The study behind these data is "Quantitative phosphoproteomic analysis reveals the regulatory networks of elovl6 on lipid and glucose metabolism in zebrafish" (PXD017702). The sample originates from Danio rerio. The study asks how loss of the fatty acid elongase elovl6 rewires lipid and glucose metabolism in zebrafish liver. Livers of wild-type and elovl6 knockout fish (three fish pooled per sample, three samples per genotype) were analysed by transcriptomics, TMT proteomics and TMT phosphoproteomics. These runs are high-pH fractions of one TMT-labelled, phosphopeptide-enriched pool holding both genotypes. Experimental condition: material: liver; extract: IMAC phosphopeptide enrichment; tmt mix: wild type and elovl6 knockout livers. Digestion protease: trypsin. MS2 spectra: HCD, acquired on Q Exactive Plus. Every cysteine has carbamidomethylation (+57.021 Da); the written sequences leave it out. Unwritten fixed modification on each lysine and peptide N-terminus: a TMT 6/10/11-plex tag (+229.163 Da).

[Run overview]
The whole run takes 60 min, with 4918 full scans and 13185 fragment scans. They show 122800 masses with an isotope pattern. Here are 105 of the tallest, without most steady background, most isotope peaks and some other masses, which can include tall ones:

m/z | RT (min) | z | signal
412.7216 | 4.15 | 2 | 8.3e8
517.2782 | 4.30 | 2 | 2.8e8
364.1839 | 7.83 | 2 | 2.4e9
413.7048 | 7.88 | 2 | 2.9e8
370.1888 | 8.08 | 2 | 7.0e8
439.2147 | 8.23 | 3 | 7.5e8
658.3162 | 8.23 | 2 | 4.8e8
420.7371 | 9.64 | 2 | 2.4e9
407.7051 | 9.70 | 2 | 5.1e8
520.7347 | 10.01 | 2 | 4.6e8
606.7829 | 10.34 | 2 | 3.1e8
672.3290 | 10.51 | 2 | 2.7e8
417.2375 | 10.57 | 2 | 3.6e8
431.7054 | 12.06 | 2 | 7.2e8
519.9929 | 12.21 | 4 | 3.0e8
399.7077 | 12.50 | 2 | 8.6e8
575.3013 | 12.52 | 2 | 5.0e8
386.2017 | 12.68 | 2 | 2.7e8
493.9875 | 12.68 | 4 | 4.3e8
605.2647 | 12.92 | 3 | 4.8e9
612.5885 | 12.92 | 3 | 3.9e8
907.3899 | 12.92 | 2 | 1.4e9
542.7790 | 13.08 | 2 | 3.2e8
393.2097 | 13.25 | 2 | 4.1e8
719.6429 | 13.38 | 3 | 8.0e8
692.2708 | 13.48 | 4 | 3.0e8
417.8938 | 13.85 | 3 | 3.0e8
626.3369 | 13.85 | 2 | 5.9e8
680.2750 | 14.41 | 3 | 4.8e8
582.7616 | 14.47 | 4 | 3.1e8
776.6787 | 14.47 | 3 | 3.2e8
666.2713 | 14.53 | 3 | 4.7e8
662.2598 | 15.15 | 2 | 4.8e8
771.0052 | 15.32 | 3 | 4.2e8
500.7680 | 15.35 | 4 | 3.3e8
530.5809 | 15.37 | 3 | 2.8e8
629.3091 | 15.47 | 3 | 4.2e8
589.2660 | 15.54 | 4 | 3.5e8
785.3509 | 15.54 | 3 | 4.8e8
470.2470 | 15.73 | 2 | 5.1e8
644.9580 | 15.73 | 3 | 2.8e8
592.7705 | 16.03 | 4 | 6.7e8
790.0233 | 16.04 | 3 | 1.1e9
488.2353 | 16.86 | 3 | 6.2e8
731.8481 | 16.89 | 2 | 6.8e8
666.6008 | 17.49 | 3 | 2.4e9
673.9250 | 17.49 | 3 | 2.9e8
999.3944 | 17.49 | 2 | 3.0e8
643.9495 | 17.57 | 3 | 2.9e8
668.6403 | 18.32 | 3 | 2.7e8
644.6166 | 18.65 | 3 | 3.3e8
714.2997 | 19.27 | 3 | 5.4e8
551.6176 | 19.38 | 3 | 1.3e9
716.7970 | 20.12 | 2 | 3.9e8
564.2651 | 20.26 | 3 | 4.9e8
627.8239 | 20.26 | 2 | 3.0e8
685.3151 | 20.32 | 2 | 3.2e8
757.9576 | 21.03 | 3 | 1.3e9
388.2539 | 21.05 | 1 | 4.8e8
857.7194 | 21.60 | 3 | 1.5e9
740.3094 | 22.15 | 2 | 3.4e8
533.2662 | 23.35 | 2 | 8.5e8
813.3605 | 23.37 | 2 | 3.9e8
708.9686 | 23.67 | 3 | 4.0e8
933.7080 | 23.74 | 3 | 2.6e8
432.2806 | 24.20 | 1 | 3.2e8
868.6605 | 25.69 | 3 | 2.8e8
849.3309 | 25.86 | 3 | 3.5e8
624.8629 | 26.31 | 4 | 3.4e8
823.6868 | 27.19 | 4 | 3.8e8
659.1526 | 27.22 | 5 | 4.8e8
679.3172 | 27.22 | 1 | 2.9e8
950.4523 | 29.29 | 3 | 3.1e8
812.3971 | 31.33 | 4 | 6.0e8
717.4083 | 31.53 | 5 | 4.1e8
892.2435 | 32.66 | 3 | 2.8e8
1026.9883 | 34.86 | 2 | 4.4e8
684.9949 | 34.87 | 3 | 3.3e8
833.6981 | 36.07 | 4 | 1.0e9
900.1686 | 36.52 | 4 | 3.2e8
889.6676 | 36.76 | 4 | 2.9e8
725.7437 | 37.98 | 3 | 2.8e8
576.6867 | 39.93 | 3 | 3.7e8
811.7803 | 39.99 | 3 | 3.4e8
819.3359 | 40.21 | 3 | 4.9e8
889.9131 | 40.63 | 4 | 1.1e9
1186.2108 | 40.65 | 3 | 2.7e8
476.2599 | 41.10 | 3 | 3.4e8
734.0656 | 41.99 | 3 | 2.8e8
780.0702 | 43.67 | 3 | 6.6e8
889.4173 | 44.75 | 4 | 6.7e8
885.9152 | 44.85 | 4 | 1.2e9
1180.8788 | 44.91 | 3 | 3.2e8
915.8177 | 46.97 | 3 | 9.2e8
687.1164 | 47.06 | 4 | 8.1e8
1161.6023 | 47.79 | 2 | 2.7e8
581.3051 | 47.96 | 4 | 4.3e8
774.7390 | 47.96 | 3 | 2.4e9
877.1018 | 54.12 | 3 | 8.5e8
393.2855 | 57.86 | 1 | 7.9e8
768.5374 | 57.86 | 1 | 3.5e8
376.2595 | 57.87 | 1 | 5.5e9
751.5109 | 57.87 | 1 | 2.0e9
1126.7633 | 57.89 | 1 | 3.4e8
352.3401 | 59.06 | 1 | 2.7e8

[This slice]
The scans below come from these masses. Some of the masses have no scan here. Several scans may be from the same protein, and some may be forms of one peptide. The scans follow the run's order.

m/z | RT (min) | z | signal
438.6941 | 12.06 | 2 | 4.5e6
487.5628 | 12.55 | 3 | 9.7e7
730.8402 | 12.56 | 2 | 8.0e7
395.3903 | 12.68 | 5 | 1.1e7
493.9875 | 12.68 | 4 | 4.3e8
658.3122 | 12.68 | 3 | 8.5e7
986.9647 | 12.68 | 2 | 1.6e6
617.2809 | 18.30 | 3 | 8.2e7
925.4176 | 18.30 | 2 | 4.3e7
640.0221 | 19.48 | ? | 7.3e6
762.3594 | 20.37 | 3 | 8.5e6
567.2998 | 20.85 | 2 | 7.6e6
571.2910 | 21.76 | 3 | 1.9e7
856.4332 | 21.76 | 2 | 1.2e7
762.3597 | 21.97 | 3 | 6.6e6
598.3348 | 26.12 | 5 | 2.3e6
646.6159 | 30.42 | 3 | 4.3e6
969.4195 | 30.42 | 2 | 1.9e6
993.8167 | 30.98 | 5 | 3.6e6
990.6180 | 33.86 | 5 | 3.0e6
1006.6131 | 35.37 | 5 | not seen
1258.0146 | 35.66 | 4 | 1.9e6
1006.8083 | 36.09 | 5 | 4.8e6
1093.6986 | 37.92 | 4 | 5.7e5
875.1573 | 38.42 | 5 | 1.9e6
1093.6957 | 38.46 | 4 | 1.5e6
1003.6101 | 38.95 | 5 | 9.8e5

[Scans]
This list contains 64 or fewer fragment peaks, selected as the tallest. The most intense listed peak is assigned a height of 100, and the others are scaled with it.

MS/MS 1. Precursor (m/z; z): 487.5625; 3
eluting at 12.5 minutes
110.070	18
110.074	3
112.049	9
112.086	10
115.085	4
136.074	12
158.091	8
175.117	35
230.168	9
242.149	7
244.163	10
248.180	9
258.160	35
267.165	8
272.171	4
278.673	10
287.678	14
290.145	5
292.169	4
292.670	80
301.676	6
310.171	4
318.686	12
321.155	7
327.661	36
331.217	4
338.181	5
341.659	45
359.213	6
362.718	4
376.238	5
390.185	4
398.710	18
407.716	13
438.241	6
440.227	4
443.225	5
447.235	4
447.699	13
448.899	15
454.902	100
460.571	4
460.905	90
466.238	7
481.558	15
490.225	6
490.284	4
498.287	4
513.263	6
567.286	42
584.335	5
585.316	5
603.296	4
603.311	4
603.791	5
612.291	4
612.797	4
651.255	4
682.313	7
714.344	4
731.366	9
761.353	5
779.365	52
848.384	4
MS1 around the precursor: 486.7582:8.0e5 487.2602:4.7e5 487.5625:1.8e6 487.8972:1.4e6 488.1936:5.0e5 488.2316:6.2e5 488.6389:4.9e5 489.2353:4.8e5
Annotation: {"Imm-R-NH3": 112.086, "Imm-Y": 136.074, "y1-NH3": 158.091, "y1": 175.117, "cleaved tag": 230.168, "b2^2": 258.160, "b3-H3PO4^2": 292.670, "y2-NH3": 321.155, "a1": 331.217, "y2": 338.181, "b3^2": 341.659, "b1": 359.213, "b4^2": 390.185, "b5-H3PO4^2": 398.710, "b5^2": 447.699, "prec-H3PO4^3": 454.902, "y3": 466.238, "prec-H2O^3": 481.558, "b2-NH3": 498.287, "b7-H3PO4^2": 513.263, "y4": 567.286, "b3-H3PO4": 584.335, "b3": 682.313, "b4-H2O": 761.353, "b4": 779.365, "y7-H3PO4": 848.384}
Best hit: ERS(ph)PDTQYR (high, 99%)

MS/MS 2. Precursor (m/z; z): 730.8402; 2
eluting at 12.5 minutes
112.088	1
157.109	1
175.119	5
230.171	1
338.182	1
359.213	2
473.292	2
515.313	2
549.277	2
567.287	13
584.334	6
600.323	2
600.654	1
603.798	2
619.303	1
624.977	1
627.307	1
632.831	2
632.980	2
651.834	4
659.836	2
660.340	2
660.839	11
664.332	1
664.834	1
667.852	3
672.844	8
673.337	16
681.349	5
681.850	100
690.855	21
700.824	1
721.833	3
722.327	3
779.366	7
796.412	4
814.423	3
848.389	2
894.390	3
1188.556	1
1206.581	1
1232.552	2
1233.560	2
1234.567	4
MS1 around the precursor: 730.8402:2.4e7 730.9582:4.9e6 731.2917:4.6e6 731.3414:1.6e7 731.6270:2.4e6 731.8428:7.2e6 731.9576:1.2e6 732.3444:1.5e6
The same neutral mass as scan 1, at another charge and at about the same time. Shared peaks include that scan's b1, b4, y1, y2 and y4.
Annotation: {"Imm-R-NH3": 112.088, "y1-H2O": 157.109, "y1": 175.119, "cleaved tag": 230.171, "y2": 338.182, "b1": 359.213, "b2": 515.313, "y4-H2O": 549.277, "y4": 567.287, "b3-H3PO4": 584.334, "prec-H3PO4^2": 681.850, "prec-H2O^2": 721.833, "prec-NH3^2": 722.327, "b4": 779.366, "b5-H3PO4": 796.412, "y7-H3PO4": 848.389, "b5": 894.390}
Best hit: ERS(ph)PDTQYR (high, 99%)

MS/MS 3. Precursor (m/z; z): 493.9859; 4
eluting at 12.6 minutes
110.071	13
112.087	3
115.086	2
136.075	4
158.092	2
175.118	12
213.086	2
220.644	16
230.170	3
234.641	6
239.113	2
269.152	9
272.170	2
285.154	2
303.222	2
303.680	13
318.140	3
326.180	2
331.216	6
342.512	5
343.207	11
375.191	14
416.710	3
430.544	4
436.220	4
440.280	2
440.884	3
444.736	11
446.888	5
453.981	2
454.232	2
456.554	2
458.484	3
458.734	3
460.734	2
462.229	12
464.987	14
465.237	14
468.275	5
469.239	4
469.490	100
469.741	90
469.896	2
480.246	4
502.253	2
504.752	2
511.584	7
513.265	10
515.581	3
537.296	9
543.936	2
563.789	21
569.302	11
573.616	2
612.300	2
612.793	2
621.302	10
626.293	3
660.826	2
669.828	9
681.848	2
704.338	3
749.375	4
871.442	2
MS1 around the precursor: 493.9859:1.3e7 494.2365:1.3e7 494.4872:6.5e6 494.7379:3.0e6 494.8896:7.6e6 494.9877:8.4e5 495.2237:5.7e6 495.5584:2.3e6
Annotation: {"Imm-H": 110.071, "Imm-R-NH3": 112.087, "Imm-Y": 136.075, "y1-NH3": 158.092, "y1": 175.118, "int. PD": 213.086, "cleaved tag": 230.170, "b2^2": 234.641, "int. TH": 239.113, "b3-H3PO4^2": 269.152, "y5^2": 285.154, "a1": 303.222, "b3^2": 318.140, "y3-NH3": 326.180, "b1": 331.216, "y8^3": 342.512, "y3": 343.207, "b5-H3PO4^2": 375.191, "y7-NH3^2": 436.220, "a2": 440.280, "y7^2": 444.736, "y11^3": 446.888, "b2": 468.275, "prec-H3PO4^4": 469.490, "prec-H3PO4^4+i": 469.741, "y8-NH3^2": 504.752, "y8^2": 513.265, "b3-H3PO4": 537.296, "y9^2": 563.789, "y5": 569.302, "y10-H2O^2": 612.300, "y10-NH3^2": 612.793, "y10^2": 621.302, "y11-H2O^2": 660.826, "y11^2": 669.828, "y12-H3PO4^2": 704.338, "b5-H3PO4": 749.375, "y7-NH3": 871.442}
Best hit: THS(ph)PDTHYRPEPAR (high, 99%)

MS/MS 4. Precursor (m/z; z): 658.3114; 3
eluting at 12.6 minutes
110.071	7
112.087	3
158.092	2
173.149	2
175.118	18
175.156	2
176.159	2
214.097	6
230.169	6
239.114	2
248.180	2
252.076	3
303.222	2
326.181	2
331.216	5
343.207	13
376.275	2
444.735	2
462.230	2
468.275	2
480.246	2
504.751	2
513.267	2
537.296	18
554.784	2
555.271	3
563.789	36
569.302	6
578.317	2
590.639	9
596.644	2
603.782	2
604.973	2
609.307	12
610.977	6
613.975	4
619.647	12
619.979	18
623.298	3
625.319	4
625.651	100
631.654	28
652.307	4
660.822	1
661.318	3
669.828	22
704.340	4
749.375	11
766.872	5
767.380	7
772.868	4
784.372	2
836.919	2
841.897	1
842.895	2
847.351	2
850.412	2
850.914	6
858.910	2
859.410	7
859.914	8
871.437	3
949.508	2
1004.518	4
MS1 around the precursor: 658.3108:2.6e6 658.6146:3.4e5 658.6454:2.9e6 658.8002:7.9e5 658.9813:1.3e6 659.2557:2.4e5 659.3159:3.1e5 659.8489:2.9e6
Same neutral mass as scan 3, at another charge and at about the same time. The peaks in common include scan 3's b2, y1, y3, y5, y7^2, y8^2, y9^2 and y11^2.
Annotation: {"Imm-H": 110.071, "Imm-R-NH3": 112.087, "y1-NH3": 158.092, "y1": 175.118, "cleaved tag": 230.169, "int. TH": 239.114, "a1": 303.222, "y3-NH3": 326.181, "b1": 331.216, "y3": 343.207, "y7^2": 444.735, "b2": 468.275, "y8-NH3^2": 504.751, "y8^2": 513.267, "b3-H3PO4": 537.296, "y9-H2O^2": 554.784, "y9-NH3^2": 555.271, "y9^2": 563.789, "y5": 569.302, "prec-H3PO4^3": 625.651, "prec-H2O^3": 652.307, "y11-H2O^2": 660.822, "y11-NH3^2": 661.318, "y11^2": 669.828, "y12-H3PO4^2": 704.340, "b5-H3PO4": 749.375, "b11-H3PO4^2": 766.872, "b11-H3PO4^2+i": 767.380, "y13-H3PO4^2": 772.868, "b5": 847.351, "b13-H3PO4^2": 850.914, "y7-NH3": 871.437}
Best hit: THS(ph)PDTHYRPEPAR (high, 99%)

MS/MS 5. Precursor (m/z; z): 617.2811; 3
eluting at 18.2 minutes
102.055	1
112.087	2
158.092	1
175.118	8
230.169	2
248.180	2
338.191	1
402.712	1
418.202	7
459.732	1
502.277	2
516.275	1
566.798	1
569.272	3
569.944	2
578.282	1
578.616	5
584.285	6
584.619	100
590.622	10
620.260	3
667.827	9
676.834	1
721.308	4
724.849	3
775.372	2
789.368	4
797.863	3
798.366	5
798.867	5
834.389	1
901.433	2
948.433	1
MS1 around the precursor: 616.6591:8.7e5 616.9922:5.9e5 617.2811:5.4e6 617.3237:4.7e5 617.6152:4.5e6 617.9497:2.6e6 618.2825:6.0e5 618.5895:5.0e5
Annotation: {"Imm-E": 102.055, "Imm-R-NH3": 112.087, "y1-NH3": 158.092, "y1": 175.118, "cleaved tag": 230.169, "b4-H3PO4^2": 338.191, "b5-H3PO4^2": 402.712, "y3": 418.202, "b6-H3PO4^2": 459.732, "b7-H3PO4^2": 516.275, "b8-H3PO4^2": 566.798, "prec-H3PO4^3": 584.619, "y5": 620.260, "b10-H3PO4^2": 667.827, "y6": 721.308, "b11-H3PO4^2": 724.849, "b12-H3PO4^2": 789.368, "y7": 834.389, "y8": 948.433}
Best hit: GYS(ph)RENLTSDNER (high, 99%)

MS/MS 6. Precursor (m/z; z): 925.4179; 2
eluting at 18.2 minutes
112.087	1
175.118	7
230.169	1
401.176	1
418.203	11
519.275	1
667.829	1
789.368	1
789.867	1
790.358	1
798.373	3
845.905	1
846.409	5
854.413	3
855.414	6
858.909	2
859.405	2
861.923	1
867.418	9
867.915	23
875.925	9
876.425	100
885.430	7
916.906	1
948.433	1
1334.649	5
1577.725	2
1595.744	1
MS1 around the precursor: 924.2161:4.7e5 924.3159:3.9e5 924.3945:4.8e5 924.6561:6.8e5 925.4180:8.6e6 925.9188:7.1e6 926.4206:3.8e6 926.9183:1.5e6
Same neutral mass as scan 5, at another charge and at about the same time. Shared peaks include that scan's y1, y3 and y8.
Annotation: {"Imm-R-NH3": 112.087, "y1": 175.118, "cleaved tag": 230.169, "y3-NH3": 401.176, "y3": 418.203, "b3-H3PO4": 519.275, "b10-H3PO4^2": 667.829, "b12-H3PO4^2": 789.368, "b12-H3PO4^2+i": 789.867, "prec-H3PO4^2": 876.425, "prec-NH3^2": 916.906, "y8": 948.433, "b10-H3PO4": 1334.649, "b12-H3PO4": 1577.725}
Best hit: GYS(ph)RENLTSDNER (fairly high, 90%)

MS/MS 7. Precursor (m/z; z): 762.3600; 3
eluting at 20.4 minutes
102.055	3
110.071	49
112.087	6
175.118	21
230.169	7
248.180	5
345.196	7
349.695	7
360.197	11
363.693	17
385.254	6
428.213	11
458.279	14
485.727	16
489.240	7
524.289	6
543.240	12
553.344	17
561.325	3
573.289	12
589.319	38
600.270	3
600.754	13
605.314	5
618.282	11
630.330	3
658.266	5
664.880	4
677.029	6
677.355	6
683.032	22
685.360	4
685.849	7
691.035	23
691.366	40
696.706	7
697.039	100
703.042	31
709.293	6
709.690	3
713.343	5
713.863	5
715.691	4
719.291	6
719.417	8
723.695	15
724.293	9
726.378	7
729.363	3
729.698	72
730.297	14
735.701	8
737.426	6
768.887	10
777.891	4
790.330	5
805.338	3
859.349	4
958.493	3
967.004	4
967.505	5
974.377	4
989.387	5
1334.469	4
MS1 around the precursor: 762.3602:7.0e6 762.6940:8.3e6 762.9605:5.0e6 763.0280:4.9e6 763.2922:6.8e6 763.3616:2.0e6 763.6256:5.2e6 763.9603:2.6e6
Annotation: {"Imm-R-NH3": 112.087, "y1": 175.118, "cleaved tag": 230.169, "y3": 385.254, "y5": 553.344, "b8^2": 573.289, "b10-H3PO4^2": 685.849, "y12-H3PO4^2": 713.863, "y7-H3PO4": 719.417, "prec-H3PO4^3": 729.698}
Best hit: SNSQDRLDRS(ph)PS(ph)PAPLR (medium, 80%)

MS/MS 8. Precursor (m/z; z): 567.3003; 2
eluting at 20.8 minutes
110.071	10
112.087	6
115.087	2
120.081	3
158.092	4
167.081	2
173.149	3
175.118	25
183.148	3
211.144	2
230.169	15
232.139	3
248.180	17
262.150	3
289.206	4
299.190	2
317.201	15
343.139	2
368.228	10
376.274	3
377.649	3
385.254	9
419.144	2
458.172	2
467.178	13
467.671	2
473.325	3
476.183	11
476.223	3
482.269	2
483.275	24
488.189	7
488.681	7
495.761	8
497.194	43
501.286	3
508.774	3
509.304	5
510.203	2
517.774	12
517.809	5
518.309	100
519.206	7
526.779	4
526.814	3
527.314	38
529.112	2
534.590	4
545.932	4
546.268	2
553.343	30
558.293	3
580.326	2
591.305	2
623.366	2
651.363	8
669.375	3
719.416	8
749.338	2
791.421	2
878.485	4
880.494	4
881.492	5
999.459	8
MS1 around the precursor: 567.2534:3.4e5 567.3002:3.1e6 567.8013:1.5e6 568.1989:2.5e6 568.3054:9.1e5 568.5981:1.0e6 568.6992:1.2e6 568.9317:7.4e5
Annotation: {"Imm-R-NH3": 112.087, "y1-NH3": 158.092, "y1": 175.118, "int. PL-CO": 183.148, "int. PL": 211.144, "cleaved tag": 230.169, "a1": 289.206, "b1": 317.201, "y3-NH3": 368.228, "y3": 385.254, "b3-H3PO4": 483.275, "prec-H3PO4^2": 518.309, "y5": 553.343, "prec-H2O^2": 558.293, "b4-H3PO4": 580.326, "b5-H3PO4": 651.363, "y7-H3PO4": 719.416, "b5": 749.338}
Best hit: SPS(ph)PAPLR (high, 98%)

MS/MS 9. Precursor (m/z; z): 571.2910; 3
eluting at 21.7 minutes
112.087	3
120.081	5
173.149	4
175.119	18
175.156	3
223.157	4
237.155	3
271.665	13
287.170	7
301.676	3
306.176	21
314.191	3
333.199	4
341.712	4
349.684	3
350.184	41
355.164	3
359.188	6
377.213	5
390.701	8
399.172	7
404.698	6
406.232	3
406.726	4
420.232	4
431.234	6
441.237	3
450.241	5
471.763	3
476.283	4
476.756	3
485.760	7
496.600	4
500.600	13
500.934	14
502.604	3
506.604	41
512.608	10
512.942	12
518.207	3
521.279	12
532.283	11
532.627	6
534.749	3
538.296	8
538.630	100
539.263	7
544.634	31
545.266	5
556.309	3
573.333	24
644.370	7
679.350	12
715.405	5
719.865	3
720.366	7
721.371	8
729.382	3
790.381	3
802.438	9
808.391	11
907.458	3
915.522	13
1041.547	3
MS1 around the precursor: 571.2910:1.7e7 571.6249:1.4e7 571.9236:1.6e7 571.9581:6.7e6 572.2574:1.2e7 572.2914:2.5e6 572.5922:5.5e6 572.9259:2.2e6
Annotation: {"Imm-R-NH3": 112.087, "y1": 175.119, "y5^2": 287.170, "b4-H3PO4^2": 350.184, "y3": 377.213, "b4^2": 399.172, "b5-H3PO4^2": 406.726, "b6-H3PO4^2": 450.241, "y4": 476.283, "b7-H3PO4^2": 485.760, "b8-H3PO4^2": 521.279, "b7^2": 534.749, "prec-H3PO4^3": 538.630, "y5-NH3": 556.309, "y5": 573.333, "y6": 644.370, "y7": 715.405, "y8": 802.438, "y9": 915.522, "b8-H3PO4": 1041.547}
Best hit: S(ph)REDLSAAPVTTR (high, 99%)

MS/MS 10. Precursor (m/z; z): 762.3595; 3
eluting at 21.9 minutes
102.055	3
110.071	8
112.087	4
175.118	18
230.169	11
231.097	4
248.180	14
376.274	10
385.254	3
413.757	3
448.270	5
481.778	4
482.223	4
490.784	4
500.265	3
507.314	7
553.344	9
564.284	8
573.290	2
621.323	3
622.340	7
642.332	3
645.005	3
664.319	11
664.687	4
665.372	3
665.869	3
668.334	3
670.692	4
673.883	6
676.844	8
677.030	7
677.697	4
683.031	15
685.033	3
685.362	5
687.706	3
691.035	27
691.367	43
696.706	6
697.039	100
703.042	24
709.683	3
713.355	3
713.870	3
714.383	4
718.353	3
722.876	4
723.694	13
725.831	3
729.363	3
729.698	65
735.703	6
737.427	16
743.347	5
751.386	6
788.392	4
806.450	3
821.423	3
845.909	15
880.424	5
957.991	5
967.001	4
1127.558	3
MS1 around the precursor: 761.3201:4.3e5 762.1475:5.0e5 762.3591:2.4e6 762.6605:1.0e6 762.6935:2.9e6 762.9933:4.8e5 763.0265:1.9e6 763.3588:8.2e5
Compared with scan 8, this peptide measures about 1151.47 Da heavier. Recurring here: that scan's y1, y3 and y5.
Annotation: {"Imm-R-NH3": 112.087, "y1": 175.118, "cleaved tag": 230.169, "y3": 385.254, "y9-H3PO4^2": 481.778, "b3-H3PO4": 500.265, "y5": 553.344, "b8-H3PO4^2": 564.284, "b9-H3PO4^2": 642.332, "y12-H3PO4^2": 673.883, "y12-H2O^2": 713.870, "y12^2": 722.876, "b10-H3PO4^2": 725.831, "prec-H3PO4^3": 729.698, "y7": 737.427, "b5-H3PO4": 743.347, "y8-H3PO4": 806.450, "b8-H3PO4": 1127.558}
Best hit: S(ph)NSQDRLDRS(ph)PSPAPLR (medium, 70%) / SNS(ph)QDRLDRS(ph)PSPAPLR (very low, 30%)
The fragments leave the site open.

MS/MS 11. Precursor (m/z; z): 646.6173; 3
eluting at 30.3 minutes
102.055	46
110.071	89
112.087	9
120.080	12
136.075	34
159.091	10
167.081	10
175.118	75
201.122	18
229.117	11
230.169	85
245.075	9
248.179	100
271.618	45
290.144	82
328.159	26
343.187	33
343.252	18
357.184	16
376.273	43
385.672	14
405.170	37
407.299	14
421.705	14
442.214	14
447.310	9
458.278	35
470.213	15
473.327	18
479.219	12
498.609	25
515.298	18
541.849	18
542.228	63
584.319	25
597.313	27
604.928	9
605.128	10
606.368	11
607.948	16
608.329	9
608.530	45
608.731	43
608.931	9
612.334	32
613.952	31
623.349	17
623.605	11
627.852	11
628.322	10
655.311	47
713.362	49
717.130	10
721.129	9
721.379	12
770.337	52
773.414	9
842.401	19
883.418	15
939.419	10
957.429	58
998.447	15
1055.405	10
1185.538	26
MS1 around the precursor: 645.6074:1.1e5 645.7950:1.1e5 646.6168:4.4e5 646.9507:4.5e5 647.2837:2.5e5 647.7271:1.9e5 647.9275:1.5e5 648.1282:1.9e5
Annotation: {"Imm-E": 102.055, "Imm-H": 110.071, "Imm-R-NH3": 112.087, "y1": 175.118, "int. DL-CO": 201.122, "int. DL": 229.117, "cleaved tag": 230.169, "int. ED": 245.075, "y4^2": 271.618, "y2": 290.144, "y5^2": 328.159, "b1": 343.252, "y6^2": 385.672, "y3": 405.170, "y7^2": 442.214, "b2": 458.278, "b3": 515.298, "y4": 542.228, "b4-H3PO4": 584.319, "prec-H3PO4^3": 613.952, "y5": 655.311, "b5-H3PO4": 713.362, "y6": 770.337, "b6-H3PO4": 842.401, "y7": 883.418, "b7-H3PO4": 957.429, "y8": 998.447, "b7": 1055.405, "b9-H3PO4": 1185.538}
Best hit: LDGS(ph)EEDLDLHDDR (high, 99%)

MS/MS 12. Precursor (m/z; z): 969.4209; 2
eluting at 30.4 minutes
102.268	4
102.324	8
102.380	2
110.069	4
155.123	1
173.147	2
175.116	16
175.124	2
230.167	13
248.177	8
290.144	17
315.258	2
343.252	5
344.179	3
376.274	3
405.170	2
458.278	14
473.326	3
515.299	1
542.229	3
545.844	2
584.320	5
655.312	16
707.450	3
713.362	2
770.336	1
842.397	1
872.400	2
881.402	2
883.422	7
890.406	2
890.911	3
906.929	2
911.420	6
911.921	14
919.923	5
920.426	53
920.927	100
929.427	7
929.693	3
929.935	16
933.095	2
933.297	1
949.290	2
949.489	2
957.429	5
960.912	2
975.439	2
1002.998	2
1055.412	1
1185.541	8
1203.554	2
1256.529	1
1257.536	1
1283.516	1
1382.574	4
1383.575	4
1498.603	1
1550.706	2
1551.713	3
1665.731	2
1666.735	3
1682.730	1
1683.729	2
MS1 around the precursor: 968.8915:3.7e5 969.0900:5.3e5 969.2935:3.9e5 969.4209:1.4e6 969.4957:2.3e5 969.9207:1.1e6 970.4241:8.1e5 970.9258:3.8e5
The same neutral mass as scan 11, at another charge and at about the same time. Recurring here: scan 11's b7, y1, y2, y3, y4, y5, y6 and y7.
Annotation: {"Imm-H": 110.069, "y1": 175.116, "cleaved tag": 230.167, "y2": 290.144, "a1": 315.258, "b1": 343.252, "y3": 405.170, "b2": 458.278, "b3": 515.299, "y4": 542.229, "b4-H3PO4": 584.320, "y5": 655.312, "b5-H3PO4": 713.362, "y6": 770.336, "b6-H3PO4": 842.397, "y7": 883.422, "prec-H3PO4^2": 920.426, "prec-H3PO4^2+i": 920.927, "b7-H3PO4": 957.429, "b7": 1055.412, "b9-H3PO4": 1185.541, "y10": 1256.529, "y10+i": 1257.536, "b9": 1283.516, "y12-H3PO4": 1382.574, "y12-H3PO4+i": 1383.575, "b12-H3PO4": 1550.706, "b12-H3PO4+i": 1551.713, "b13-H3PO4": 1665.731, "b13-H3PO4+i": 1666.735}
Best hit: LDGS(ph)EEDLDLHDDR (high, 99%)

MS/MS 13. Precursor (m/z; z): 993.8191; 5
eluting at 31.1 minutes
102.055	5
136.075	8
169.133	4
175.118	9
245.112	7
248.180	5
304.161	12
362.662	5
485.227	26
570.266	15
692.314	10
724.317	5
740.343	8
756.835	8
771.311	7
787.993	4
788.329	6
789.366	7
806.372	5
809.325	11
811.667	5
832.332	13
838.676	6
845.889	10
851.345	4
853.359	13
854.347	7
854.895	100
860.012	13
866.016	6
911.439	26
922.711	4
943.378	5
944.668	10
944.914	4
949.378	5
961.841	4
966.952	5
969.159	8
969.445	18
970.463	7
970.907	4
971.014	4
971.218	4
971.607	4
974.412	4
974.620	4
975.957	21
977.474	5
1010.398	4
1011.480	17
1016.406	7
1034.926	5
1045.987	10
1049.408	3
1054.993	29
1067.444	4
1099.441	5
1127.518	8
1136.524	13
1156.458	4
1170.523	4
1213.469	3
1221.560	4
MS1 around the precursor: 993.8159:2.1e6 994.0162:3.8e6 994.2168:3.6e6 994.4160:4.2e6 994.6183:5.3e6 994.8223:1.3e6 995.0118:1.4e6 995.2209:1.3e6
Annotation: {"Imm-E": 102.055, "Imm-Y": 136.075, "y1": 175.118, "y2": 304.161, "y7^2": 485.227, "y14^3": 570.266, "y11^2": 692.314, "b4": 724.317, "y12^2": 756.835, "b17^3": 771.311, "b5-CH4SO": 789.366, "y13^2": 806.372, "b18^3": 809.325, "y14-H2O^2": 845.889, "b5": 853.359, "y14^2": 854.895, "y15^2": 911.439, "y16-H2O^2": 966.952, "y7": 969.445, "y16^2": 975.957, "y17^2": 1011.480, "b15^2": 1034.926, "y18-H3PO4^2": 1045.987, "y8-NH3": 1067.444, "b16^2": 1099.441, "y19-H3PO4^2": 1127.518, "b17^2": 1156.458, "y21-H3PO4^2": 1221.560}
Best hit: AM(ox)M(ox)EEPLENDHEDHEENNSTYS(ph)AELPVEGIEDHRNEEER (low, 55%) / AM(ox)M(ox)EEPLENDHEDHEENNS(ph)TYSAELPVEGIEDHRNEEER (very low, 20%) / AM(ox)M(ox)EEPLENDHEDHEENNST(ph)YSAELPVEGIEDHRNEEER (very low, 15%)
The fragments leave the site open.

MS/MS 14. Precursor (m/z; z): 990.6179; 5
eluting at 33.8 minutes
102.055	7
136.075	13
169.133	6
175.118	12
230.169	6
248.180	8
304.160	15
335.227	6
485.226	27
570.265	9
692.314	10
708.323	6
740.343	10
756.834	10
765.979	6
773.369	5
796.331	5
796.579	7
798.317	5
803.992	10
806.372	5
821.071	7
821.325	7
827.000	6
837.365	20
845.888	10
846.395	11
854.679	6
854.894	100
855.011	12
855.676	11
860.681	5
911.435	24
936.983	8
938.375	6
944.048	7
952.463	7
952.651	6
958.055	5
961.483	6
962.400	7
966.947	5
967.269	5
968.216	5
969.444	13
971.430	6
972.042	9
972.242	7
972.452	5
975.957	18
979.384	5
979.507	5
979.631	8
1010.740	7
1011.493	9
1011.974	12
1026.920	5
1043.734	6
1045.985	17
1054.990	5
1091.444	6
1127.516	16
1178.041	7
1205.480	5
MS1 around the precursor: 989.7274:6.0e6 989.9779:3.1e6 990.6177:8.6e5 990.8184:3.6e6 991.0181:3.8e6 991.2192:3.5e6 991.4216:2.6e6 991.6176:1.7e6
Annotation: {"Imm-E": 102.055, "Imm-Y": 136.075, "y1": 175.118, "cleaved tag": 230.169, "y2": 304.160, "y7^2": 485.226, "y14^3": 570.265, "y11^2": 692.314, "b4": 708.323, "y12^2": 756.834, "b17^3": 765.979, "b5-CH4SO": 773.369, "b18^3": 803.992, "y13^2": 806.372, "b5": 837.365, "y14-H2O^2": 845.888, "y14-H2O^2+i": 846.395, "y14^2": 854.894, "y15^2": 911.435, "b14^2": 962.400, "y16-H2O^2": 966.947, "y7": 969.444, "y16^2": 975.957, "b15^2": 1026.920, "y18-H3PO4^2": 1045.985, "b16^2": 1091.444, "y19-H3PO4^2": 1127.516, "y20-H3PO4^2": 1178.041, "b18^2": 1205.480}
Best hit: AM(ox)MEEPLENDHEDHEENNSTYS(ph)AELPVEGIEDHRNEEER (medium, 80%) / AM(ox)MEEPLENDHEDHEENNST(ph)YSAELPVEGIEDHRNEEER (very low, 5%) / AM(ox)MEEPLENDHEDHEENNS(ph)TYSAELPVEGIEDHRNEEER (very low, 5%)
The fragments leave the site open.

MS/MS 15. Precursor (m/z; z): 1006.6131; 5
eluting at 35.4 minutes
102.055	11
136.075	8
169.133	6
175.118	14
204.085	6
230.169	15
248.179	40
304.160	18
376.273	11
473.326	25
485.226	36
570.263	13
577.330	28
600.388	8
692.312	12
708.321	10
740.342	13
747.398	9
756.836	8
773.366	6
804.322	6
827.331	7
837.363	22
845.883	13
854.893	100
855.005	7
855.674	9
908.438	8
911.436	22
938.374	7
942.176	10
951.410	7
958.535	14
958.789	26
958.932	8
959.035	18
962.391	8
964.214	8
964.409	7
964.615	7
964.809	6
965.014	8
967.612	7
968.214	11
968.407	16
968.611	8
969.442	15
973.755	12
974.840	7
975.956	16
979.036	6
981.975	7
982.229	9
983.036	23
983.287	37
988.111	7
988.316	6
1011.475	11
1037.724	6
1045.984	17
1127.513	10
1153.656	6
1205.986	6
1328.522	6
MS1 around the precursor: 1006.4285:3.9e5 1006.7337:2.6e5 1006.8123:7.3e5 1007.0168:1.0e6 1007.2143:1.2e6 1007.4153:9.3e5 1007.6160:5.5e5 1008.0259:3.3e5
Annotation: {"Imm-E": 102.055, "Imm-Y": 136.075, "y1": 175.118, "cleaved tag": 230.169, "y2": 304.160, "y7^2": 485.226, "y14^3": 570.263, "y11^2": 692.312, "b4": 708.321, "y12^2": 756.836, "b5-CH4SO": 773.366, "b5": 837.363, "y14-H2O^2": 845.883, "y14^2": 854.893, "y15^2": 911.436, "b14^2": 962.391, "y7": 969.442, "y16^2": 975.956, "y17^2": 1011.475, "y18-H3PO4^2": 1045.984, "y19-H3PO4^2": 1127.513}
Best hit: AMM(ox)EEPLENDHEDHEENNS(ph)TYS(ph)AELPVEGIEDHRNEEER (low, 55%) / AMM(ox)EEPLENDHEDHEENNST(ph)YS(ph)AELPVEGIEDHRNEEER (very low, 25%)
The fragments leave the site open.

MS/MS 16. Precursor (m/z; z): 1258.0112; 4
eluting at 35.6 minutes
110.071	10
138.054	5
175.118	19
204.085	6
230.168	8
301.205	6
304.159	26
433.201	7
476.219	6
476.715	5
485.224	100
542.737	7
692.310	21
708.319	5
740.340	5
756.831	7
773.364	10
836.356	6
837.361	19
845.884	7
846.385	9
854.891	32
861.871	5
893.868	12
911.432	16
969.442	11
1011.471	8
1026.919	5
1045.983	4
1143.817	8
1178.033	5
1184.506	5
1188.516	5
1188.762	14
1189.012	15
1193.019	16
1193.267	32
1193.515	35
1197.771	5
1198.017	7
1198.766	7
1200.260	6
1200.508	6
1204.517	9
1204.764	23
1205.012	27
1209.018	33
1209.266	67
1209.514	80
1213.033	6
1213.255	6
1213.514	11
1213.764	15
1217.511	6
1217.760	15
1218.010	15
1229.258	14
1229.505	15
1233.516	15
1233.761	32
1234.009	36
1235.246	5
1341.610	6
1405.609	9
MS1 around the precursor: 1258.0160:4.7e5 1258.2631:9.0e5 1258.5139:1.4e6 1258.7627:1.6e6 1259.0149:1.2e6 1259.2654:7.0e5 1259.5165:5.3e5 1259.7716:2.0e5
Annotation: {"Imm-H": 110.071, "y1": 175.118, "cleaved tag": 230.168, "b1": 301.205, "y2": 304.159, "y3": 433.201, "y7-H2O^2": 476.219, "y7-NH3^2": 476.715, "y7^2": 485.224, "y8^2": 542.737, "y11^2": 692.310, "b4": 708.319, "y12^2": 756.831, "b5-CH4SO": 773.364, "b12^2": 836.356, "b5": 837.361, "y14-H2O^2": 845.884, "y14-NH3^2": 846.385, "y14^2": 854.891, "b13^2": 893.868, "y15^2": 911.432, "y7": 969.442, "y17^2": 1011.471, "b15^2": 1026.919, "y18-H3PO4^2": 1045.983, "y20-H3PO4^2": 1178.033, "y9": 1213.514, "y20-H2O^2": 1218.010, "prec-H3PO4^4": 1233.516, "prec-H3PO4^4+i": 1233.761, "prec-H3PO4^4+2i": 1234.009, "b10-CH4SO": 1341.610, "b10": 1405.609}
Best hit: AM(ox)MEEPLENDHEDHEENNS(ph)TYS(ph)AELPVEGIEDHRNEEER (medium, 80%) / AM(ox)MEEPLENDHEDHEENNST(ph)YS(ph)AELPVEGIEDHRNEEER (very low, 10%) / AM(ox)MEEPLENDHEDHEENNS(ph)T(ph)YSAELPVEGIEDHRNEEER (very low, 5%)
The fragments leave the site open.

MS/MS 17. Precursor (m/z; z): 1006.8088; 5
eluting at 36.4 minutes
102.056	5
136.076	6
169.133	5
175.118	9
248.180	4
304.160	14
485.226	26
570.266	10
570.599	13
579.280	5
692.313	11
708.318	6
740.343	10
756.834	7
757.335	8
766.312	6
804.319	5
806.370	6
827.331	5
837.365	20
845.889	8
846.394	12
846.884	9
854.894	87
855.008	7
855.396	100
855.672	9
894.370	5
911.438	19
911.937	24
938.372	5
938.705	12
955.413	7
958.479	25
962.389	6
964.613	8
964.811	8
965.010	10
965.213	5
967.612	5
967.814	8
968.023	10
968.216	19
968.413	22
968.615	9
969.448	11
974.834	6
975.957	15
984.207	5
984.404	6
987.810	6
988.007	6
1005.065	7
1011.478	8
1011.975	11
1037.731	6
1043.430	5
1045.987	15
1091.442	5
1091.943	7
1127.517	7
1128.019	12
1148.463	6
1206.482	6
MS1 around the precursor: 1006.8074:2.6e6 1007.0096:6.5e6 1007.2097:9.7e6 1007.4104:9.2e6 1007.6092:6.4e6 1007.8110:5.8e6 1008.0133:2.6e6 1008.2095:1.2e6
Annotation: {"Imm-E": 102.056, "Imm-Y": 136.076, "y1": 175.118, "y2": 304.160, "y7^2": 485.226, "y14^3": 570.266, "y14^3+i": 570.599, "b3": 579.280, "y11^2": 692.313, "b4": 708.318, "y12^2": 756.834, "y12^2+i": 757.335, "y13^2": 806.370, "b5": 837.365, "y14-H2O^2": 845.889, "y14-H2O^2+i": 846.394, "y14^2": 854.894, "y14^2+i": 855.396, "y15^2": 911.438, "y15^2+i": 911.937, "y7": 969.448, "y16^2": 975.957, "y17^2": 1011.478, "y17^2+i": 1011.975, "y18-H3PO4^2": 1045.987, "b16^2": 1091.442, "b16^2+i": 1091.943, "y19-H3PO4^2": 1127.517, "y19-H3PO4^2+i": 1128.019, "b17^2": 1148.463}
Best hit: AM(ox)MEEPLENDHEDHEENNS(ph)TYS(ph)AELPVEGIEDHRNEEER with an M+1 precursor (low, 50%) / AM(ox)MEEPLENDHEDHEENNST(ph)YS(ph)AELPVEGIEDHRNEEER with an M+1 precursor (very low, 30%)
The fragments leave the site open.

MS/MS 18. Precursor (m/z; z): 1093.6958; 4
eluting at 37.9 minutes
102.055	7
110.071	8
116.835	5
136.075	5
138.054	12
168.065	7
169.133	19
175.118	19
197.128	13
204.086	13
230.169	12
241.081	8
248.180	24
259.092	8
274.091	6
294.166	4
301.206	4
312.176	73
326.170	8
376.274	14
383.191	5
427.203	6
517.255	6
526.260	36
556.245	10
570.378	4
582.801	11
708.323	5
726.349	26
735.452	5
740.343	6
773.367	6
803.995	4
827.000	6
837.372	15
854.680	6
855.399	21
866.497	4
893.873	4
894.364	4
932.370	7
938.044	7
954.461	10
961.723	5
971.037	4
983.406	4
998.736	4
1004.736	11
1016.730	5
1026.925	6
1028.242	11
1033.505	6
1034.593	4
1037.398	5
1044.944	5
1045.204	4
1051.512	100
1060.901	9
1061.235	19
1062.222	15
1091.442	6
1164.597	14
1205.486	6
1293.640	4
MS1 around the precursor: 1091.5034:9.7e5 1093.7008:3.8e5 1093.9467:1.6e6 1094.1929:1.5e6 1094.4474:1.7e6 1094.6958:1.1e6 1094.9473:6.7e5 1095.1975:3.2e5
Annotation: {"Imm-E": 102.055, "Imm-H": 110.071, "Imm-Y": 136.075, "int. PV-CO": 169.133, "y1": 175.118, "int. PV": 197.128, "cleaved tag": 230.169, "int. EE-H2O": 241.081, "int. EE": 259.092, "y2-H2O": 294.166, "b1": 301.206, "y2": 312.176, "int. PVE": 326.170, "int. PVEG": 383.191, "y3": 427.203, "y9-H2O^2": 517.255, "y9^2": 526.260, "y4": 556.245, "y10^2": 582.801, "b4": 708.323, "y6": 726.349, "b5-CH4SO": 773.367, "b18^3": 803.995, "b5": 837.372, "y7": 855.399, "b13^2": 893.873, "y8": 954.461, "b15^2": 1026.925, "y9-H2O": 1033.505, "y9": 1051.512, "b16^2": 1091.442, "y10": 1164.597, "b18^2": 1205.486, "y11": 1293.640}
Best hit: AMM(ox)EEPLENDHEDHEENNS(ph)TYS(ph)AELPVEGIEDHR (very low, 25%) / AM(ox)MEEPLENDHEDHEENNS(ph)T(ph)YSAELPVEGIEDHR (very low, 15%) / AMM(ox)EEPLENDHEDHEENNS(ph)T(ph)YSAELPVEGIEDHR (very low, 15%) / AMM(ox)EEPLENDHEDHEENNST(ph)YS(ph)AELPVEGIEDHR (very low, 10%)
The fragments leave the site open.

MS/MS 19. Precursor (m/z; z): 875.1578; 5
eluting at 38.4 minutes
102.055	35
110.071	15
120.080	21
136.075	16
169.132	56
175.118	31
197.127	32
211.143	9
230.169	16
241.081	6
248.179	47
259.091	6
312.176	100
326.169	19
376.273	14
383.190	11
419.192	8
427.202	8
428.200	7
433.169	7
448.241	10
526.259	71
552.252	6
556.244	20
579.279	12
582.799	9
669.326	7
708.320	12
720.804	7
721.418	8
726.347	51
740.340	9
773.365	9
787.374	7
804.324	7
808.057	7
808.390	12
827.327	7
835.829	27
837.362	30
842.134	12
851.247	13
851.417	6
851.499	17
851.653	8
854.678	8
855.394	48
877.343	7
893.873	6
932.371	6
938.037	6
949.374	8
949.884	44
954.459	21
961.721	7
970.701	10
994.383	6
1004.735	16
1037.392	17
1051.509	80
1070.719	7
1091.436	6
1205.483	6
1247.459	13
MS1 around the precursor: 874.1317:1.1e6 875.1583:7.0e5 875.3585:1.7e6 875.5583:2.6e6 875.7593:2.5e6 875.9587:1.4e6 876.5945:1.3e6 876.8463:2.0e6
Annotation: {"Imm-E": 102.055, "Imm-H": 110.071, "Imm-Y": 136.075, "int. PV-CO": 169.132, "y1": 175.118, "int. PV": 197.127, "int. PL": 211.143, "cleaved tag": 230.169, "int. EE-H2O": 241.081, "int. EE": 259.091, "y2": 312.176, "int. PVE": 326.169, "int. PVEG": 383.190, "y7-H2O^2": 419.192, "y3": 427.202, "y7^2": 428.200, "b2": 448.241, "y9^2": 526.259, "y4": 556.244, "b3": 579.279, "y10^2": 582.799, "y5": 669.326, "b4": 708.320, "y6": 726.347, "b5-CH4SO": 773.365, "b5": 837.362, "y7": 855.394, "b13^2": 893.873, "y8": 954.459, "y9": 1051.509, "b16^2": 1091.436, "b18^2": 1205.483}
Best hit: AM(ox)MEEPLENDHEDHEENNS(ph)TYS(ph)AELPVEGIEDHR (very low, 30%) / AM(ox)MEEPLENDHEDHEENNS(ph)T(ph)YSAELPVEGIEDHR (very low, 20%) / AM(ox)MEEPLENDHEDHEENNST(ph)YS(ph)AELPVEGIEDHR (very low, 15%) / AM(ox)MEEPLENDHEDHEENNSTY(ph)S(ph)AELPVEGIEDHR (very low, 15%)
The fragments leave the site open.

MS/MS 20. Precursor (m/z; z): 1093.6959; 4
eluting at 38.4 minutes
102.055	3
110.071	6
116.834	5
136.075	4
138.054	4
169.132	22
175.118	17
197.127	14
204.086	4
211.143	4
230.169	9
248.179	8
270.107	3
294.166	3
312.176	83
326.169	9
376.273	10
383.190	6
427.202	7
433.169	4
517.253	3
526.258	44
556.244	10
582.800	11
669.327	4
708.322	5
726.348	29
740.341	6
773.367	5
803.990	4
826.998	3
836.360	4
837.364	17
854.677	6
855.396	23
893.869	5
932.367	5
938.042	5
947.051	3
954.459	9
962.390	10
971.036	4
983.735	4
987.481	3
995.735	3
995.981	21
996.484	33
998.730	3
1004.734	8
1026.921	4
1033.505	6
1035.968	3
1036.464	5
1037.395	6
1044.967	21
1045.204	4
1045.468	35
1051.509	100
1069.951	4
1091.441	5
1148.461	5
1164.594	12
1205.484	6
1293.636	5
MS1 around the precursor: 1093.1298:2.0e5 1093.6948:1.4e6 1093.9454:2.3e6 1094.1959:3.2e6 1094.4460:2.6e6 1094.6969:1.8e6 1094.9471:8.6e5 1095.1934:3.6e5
Annotation: {"Imm-E": 102.055, "Imm-H": 110.071, "Imm-Y": 136.075, "int. PV-CO": 169.132, "y1": 175.118, "int. PV": 197.127, "int. PL": 211.143, "cleaved tag": 230.169, "y2-H2O": 294.166, "y2": 312.176, "int. PVE": 326.169, "int. PVEG": 383.190, "y3": 427.202, "y9-H2O^2": 517.253, "y9^2": 526.258, "y4": 556.244, "y10^2": 582.800, "y5": 669.327, "b4": 708.322, "y6": 726.348, "b5-CH4SO": 773.367, "b18^3": 803.990, "b12^2": 836.360, "b5": 837.364, "y7": 855.396, "b13^2": 893.869, "y8": 954.459, "b15^2": 1026.921, "y9-H2O": 1033.505, "y9": 1051.509, "b16^2": 1091.441, "b17^2": 1148.461, "y10": 1164.594, "b18^2": 1205.484, "y11": 1293.636}
Best hit: AM(ox)MEEPLENDHEDHEENNS(ph)TYS(ph)AELPVEGIEDHR (very low, 25%) / AM(ox)MEEPLENDHEDHEENNST(ph)YS(ph)AELPVEGIEDHR (very low, 15%) / AM(ox)MEEPLENDHEDHEENNSTY(ph)S(ph)AELPVEGIEDHR (very low, 15%) / AM(ox)MEEPLENDHEDHEENNS(ph)T(ph)YSAELPVEGIEDHR (very low, 15%)
The fragments leave the site open.

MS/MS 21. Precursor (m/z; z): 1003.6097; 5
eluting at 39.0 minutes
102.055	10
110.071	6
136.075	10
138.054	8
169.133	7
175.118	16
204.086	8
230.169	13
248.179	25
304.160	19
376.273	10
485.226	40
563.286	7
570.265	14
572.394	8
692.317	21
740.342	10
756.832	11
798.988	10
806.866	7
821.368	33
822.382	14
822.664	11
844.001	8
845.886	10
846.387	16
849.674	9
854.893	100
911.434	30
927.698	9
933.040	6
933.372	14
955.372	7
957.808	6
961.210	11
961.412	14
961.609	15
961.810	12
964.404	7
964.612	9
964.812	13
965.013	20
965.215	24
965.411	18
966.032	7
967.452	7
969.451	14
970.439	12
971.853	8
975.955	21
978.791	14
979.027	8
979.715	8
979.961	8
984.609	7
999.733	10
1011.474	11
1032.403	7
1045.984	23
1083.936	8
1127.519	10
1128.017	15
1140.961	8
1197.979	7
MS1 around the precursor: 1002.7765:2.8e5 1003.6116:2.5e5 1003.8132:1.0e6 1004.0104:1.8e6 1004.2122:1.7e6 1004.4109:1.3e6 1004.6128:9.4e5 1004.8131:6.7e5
Annotation: {"Imm-E": 102.055, "Imm-H": 110.071, "Imm-Y": 136.075, "y1": 175.118, "cleaved tag": 230.169, "y2": 304.160, "y7^2": 485.226, "b3": 563.286, "y14^3": 570.265, "y11^2": 692.317, "y12^2": 756.832, "b18^3": 798.988, "b5": 821.368, "y14-H2O^2": 845.886, "y14-NH3^2": 846.387, "y14^2": 854.893, "y15^2": 911.434, "y7": 969.451, "y16^2": 975.955, "y17^2": 1011.474, "y18-H3PO4^2": 1045.984, "b16^2": 1083.936, "y19-H3PO4^2": 1127.519, "y19-H3PO4^2+i": 1128.017, "b17^2": 1140.961, "b18^2": 1197.979}
Best hit: AMMEEPLEN(deam)DHEDHEENNS(ph)TYS(ph)AELPVEGIEDHRNEEER (low, 50%) / AMMEEPLENDHEDHEEN(deam)NS(ph)TYS(ph)AELPVEGIEDHRNEEER (very low, 15%) / AMMEEPLENDHEDHEENN(deam)S(ph)TYS(ph)AELPVEGIEDHRNEEER (very low, 10%) / AMMEEPLENDHEDHEENNS(ph)TYS(ph)AELPVEGIEDHRNEEER with an M+1 precursor (very low, 5%)
Either deamidation, or the instrument picked a heavier isotope.

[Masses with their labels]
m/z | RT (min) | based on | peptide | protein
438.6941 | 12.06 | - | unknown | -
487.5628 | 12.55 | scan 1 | ERS(ph)PDTQYR | tjp2a
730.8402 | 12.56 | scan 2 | ERS(ph)PDTQYR | tjp2a
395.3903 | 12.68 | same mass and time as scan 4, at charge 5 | THS(ph)PDTHYRPEPAR | tjp2a
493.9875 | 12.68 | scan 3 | THS(ph)PDTHYRPEPAR | tjp2a
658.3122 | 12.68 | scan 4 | THS(ph)PDTHYRPEPAR | tjp2a
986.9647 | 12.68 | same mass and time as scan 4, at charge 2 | THS(ph)PDTHYRPEPAR | tjp2a
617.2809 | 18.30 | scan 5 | GYS(ph)RENLTSDNER | tjp2a
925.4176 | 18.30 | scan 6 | GYS(ph)RENLTSDNER | tjp2a
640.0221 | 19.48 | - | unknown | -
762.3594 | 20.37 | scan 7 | SNSQDRLDRS(ph)PS(ph)PAPLR (uncertain) | tjp2a, if the peptide is right
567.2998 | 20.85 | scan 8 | SPS(ph)PAPLR | tjp2a
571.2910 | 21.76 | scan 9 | S(ph)REDLSAAPVTTR | tjp2a
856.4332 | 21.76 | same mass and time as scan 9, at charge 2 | S(ph)REDLSAAPVTTR | tjp2a
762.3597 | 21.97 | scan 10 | S(ph)NSQDRLDRS(ph)PSPAPLR (site uncertain) | tjp2a
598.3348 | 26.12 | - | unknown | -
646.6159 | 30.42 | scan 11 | LDGS(ph)EEDLDLHDDR | tjp2a
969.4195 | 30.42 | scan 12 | LDGS(ph)EEDLDLHDDR | tjp2a
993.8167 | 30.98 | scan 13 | AM(ox)M(ox)EEPLENDHEDHEENNSTYS(ph)AELPVEGIEDHRNEEER (site uncertain) | ezra
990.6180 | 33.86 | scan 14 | AM(ox)MEEPLENDHEDHEENNSTYS(ph)AELPVEGIEDHRNEEER (site uncertain) | ezra
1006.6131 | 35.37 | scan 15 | AMM(ox)EEPLENDHEDHEENNS(ph)TYS(ph)AELPVEGIEDHRNEEER (site uncertain) | ezra
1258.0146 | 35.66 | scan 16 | AM(ox)MEEPLENDHEDHEENNS(ph)TYS(ph)AELPVEGIEDHRNEEER (site uncertain) | ezra
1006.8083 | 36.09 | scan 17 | AM(ox)MEEPLENDHEDHEENNS(ph)TYS(ph)AELPVEGIEDHRNEEER with an M+1 precursor (uncertain) | ezra, if the peptide is right
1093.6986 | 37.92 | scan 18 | AMM(ox)EEPLENDHEDHEENNS(ph)TYS(ph)AELPVEGIEDHR (only a guess) | ezra, if the peptide is right
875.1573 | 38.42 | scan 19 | AM(ox)MEEPLENDHEDHEENNS(ph)TYS(ph)AELPVEGIEDHR (only a guess) | ezra, if the peptide is right
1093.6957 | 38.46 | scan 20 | AM(ox)MEEPLENDHEDHEENNS(ph)TYS(ph)AELPVEGIEDHR (only a guess) | ezra, if the peptide is right
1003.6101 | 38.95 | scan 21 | AMMEEPLEN(deam)DHEDHEENNS(ph)TYS(ph)AELPVEGIEDHRNEEER (uncertain) | ezra

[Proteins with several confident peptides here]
- Scans 1, 2, 3, 4, 5, 6, 8, 9, 10, 11 and 12: 7 peptides of Tight junction protein ZO-2a isoform X1 (tjp2a, A0A8M3B637). These scans cover residues 323-331, 339-365, 379-395, 810-822 and 997-1010 of its 1280 residues. Scan 7 may belong here too.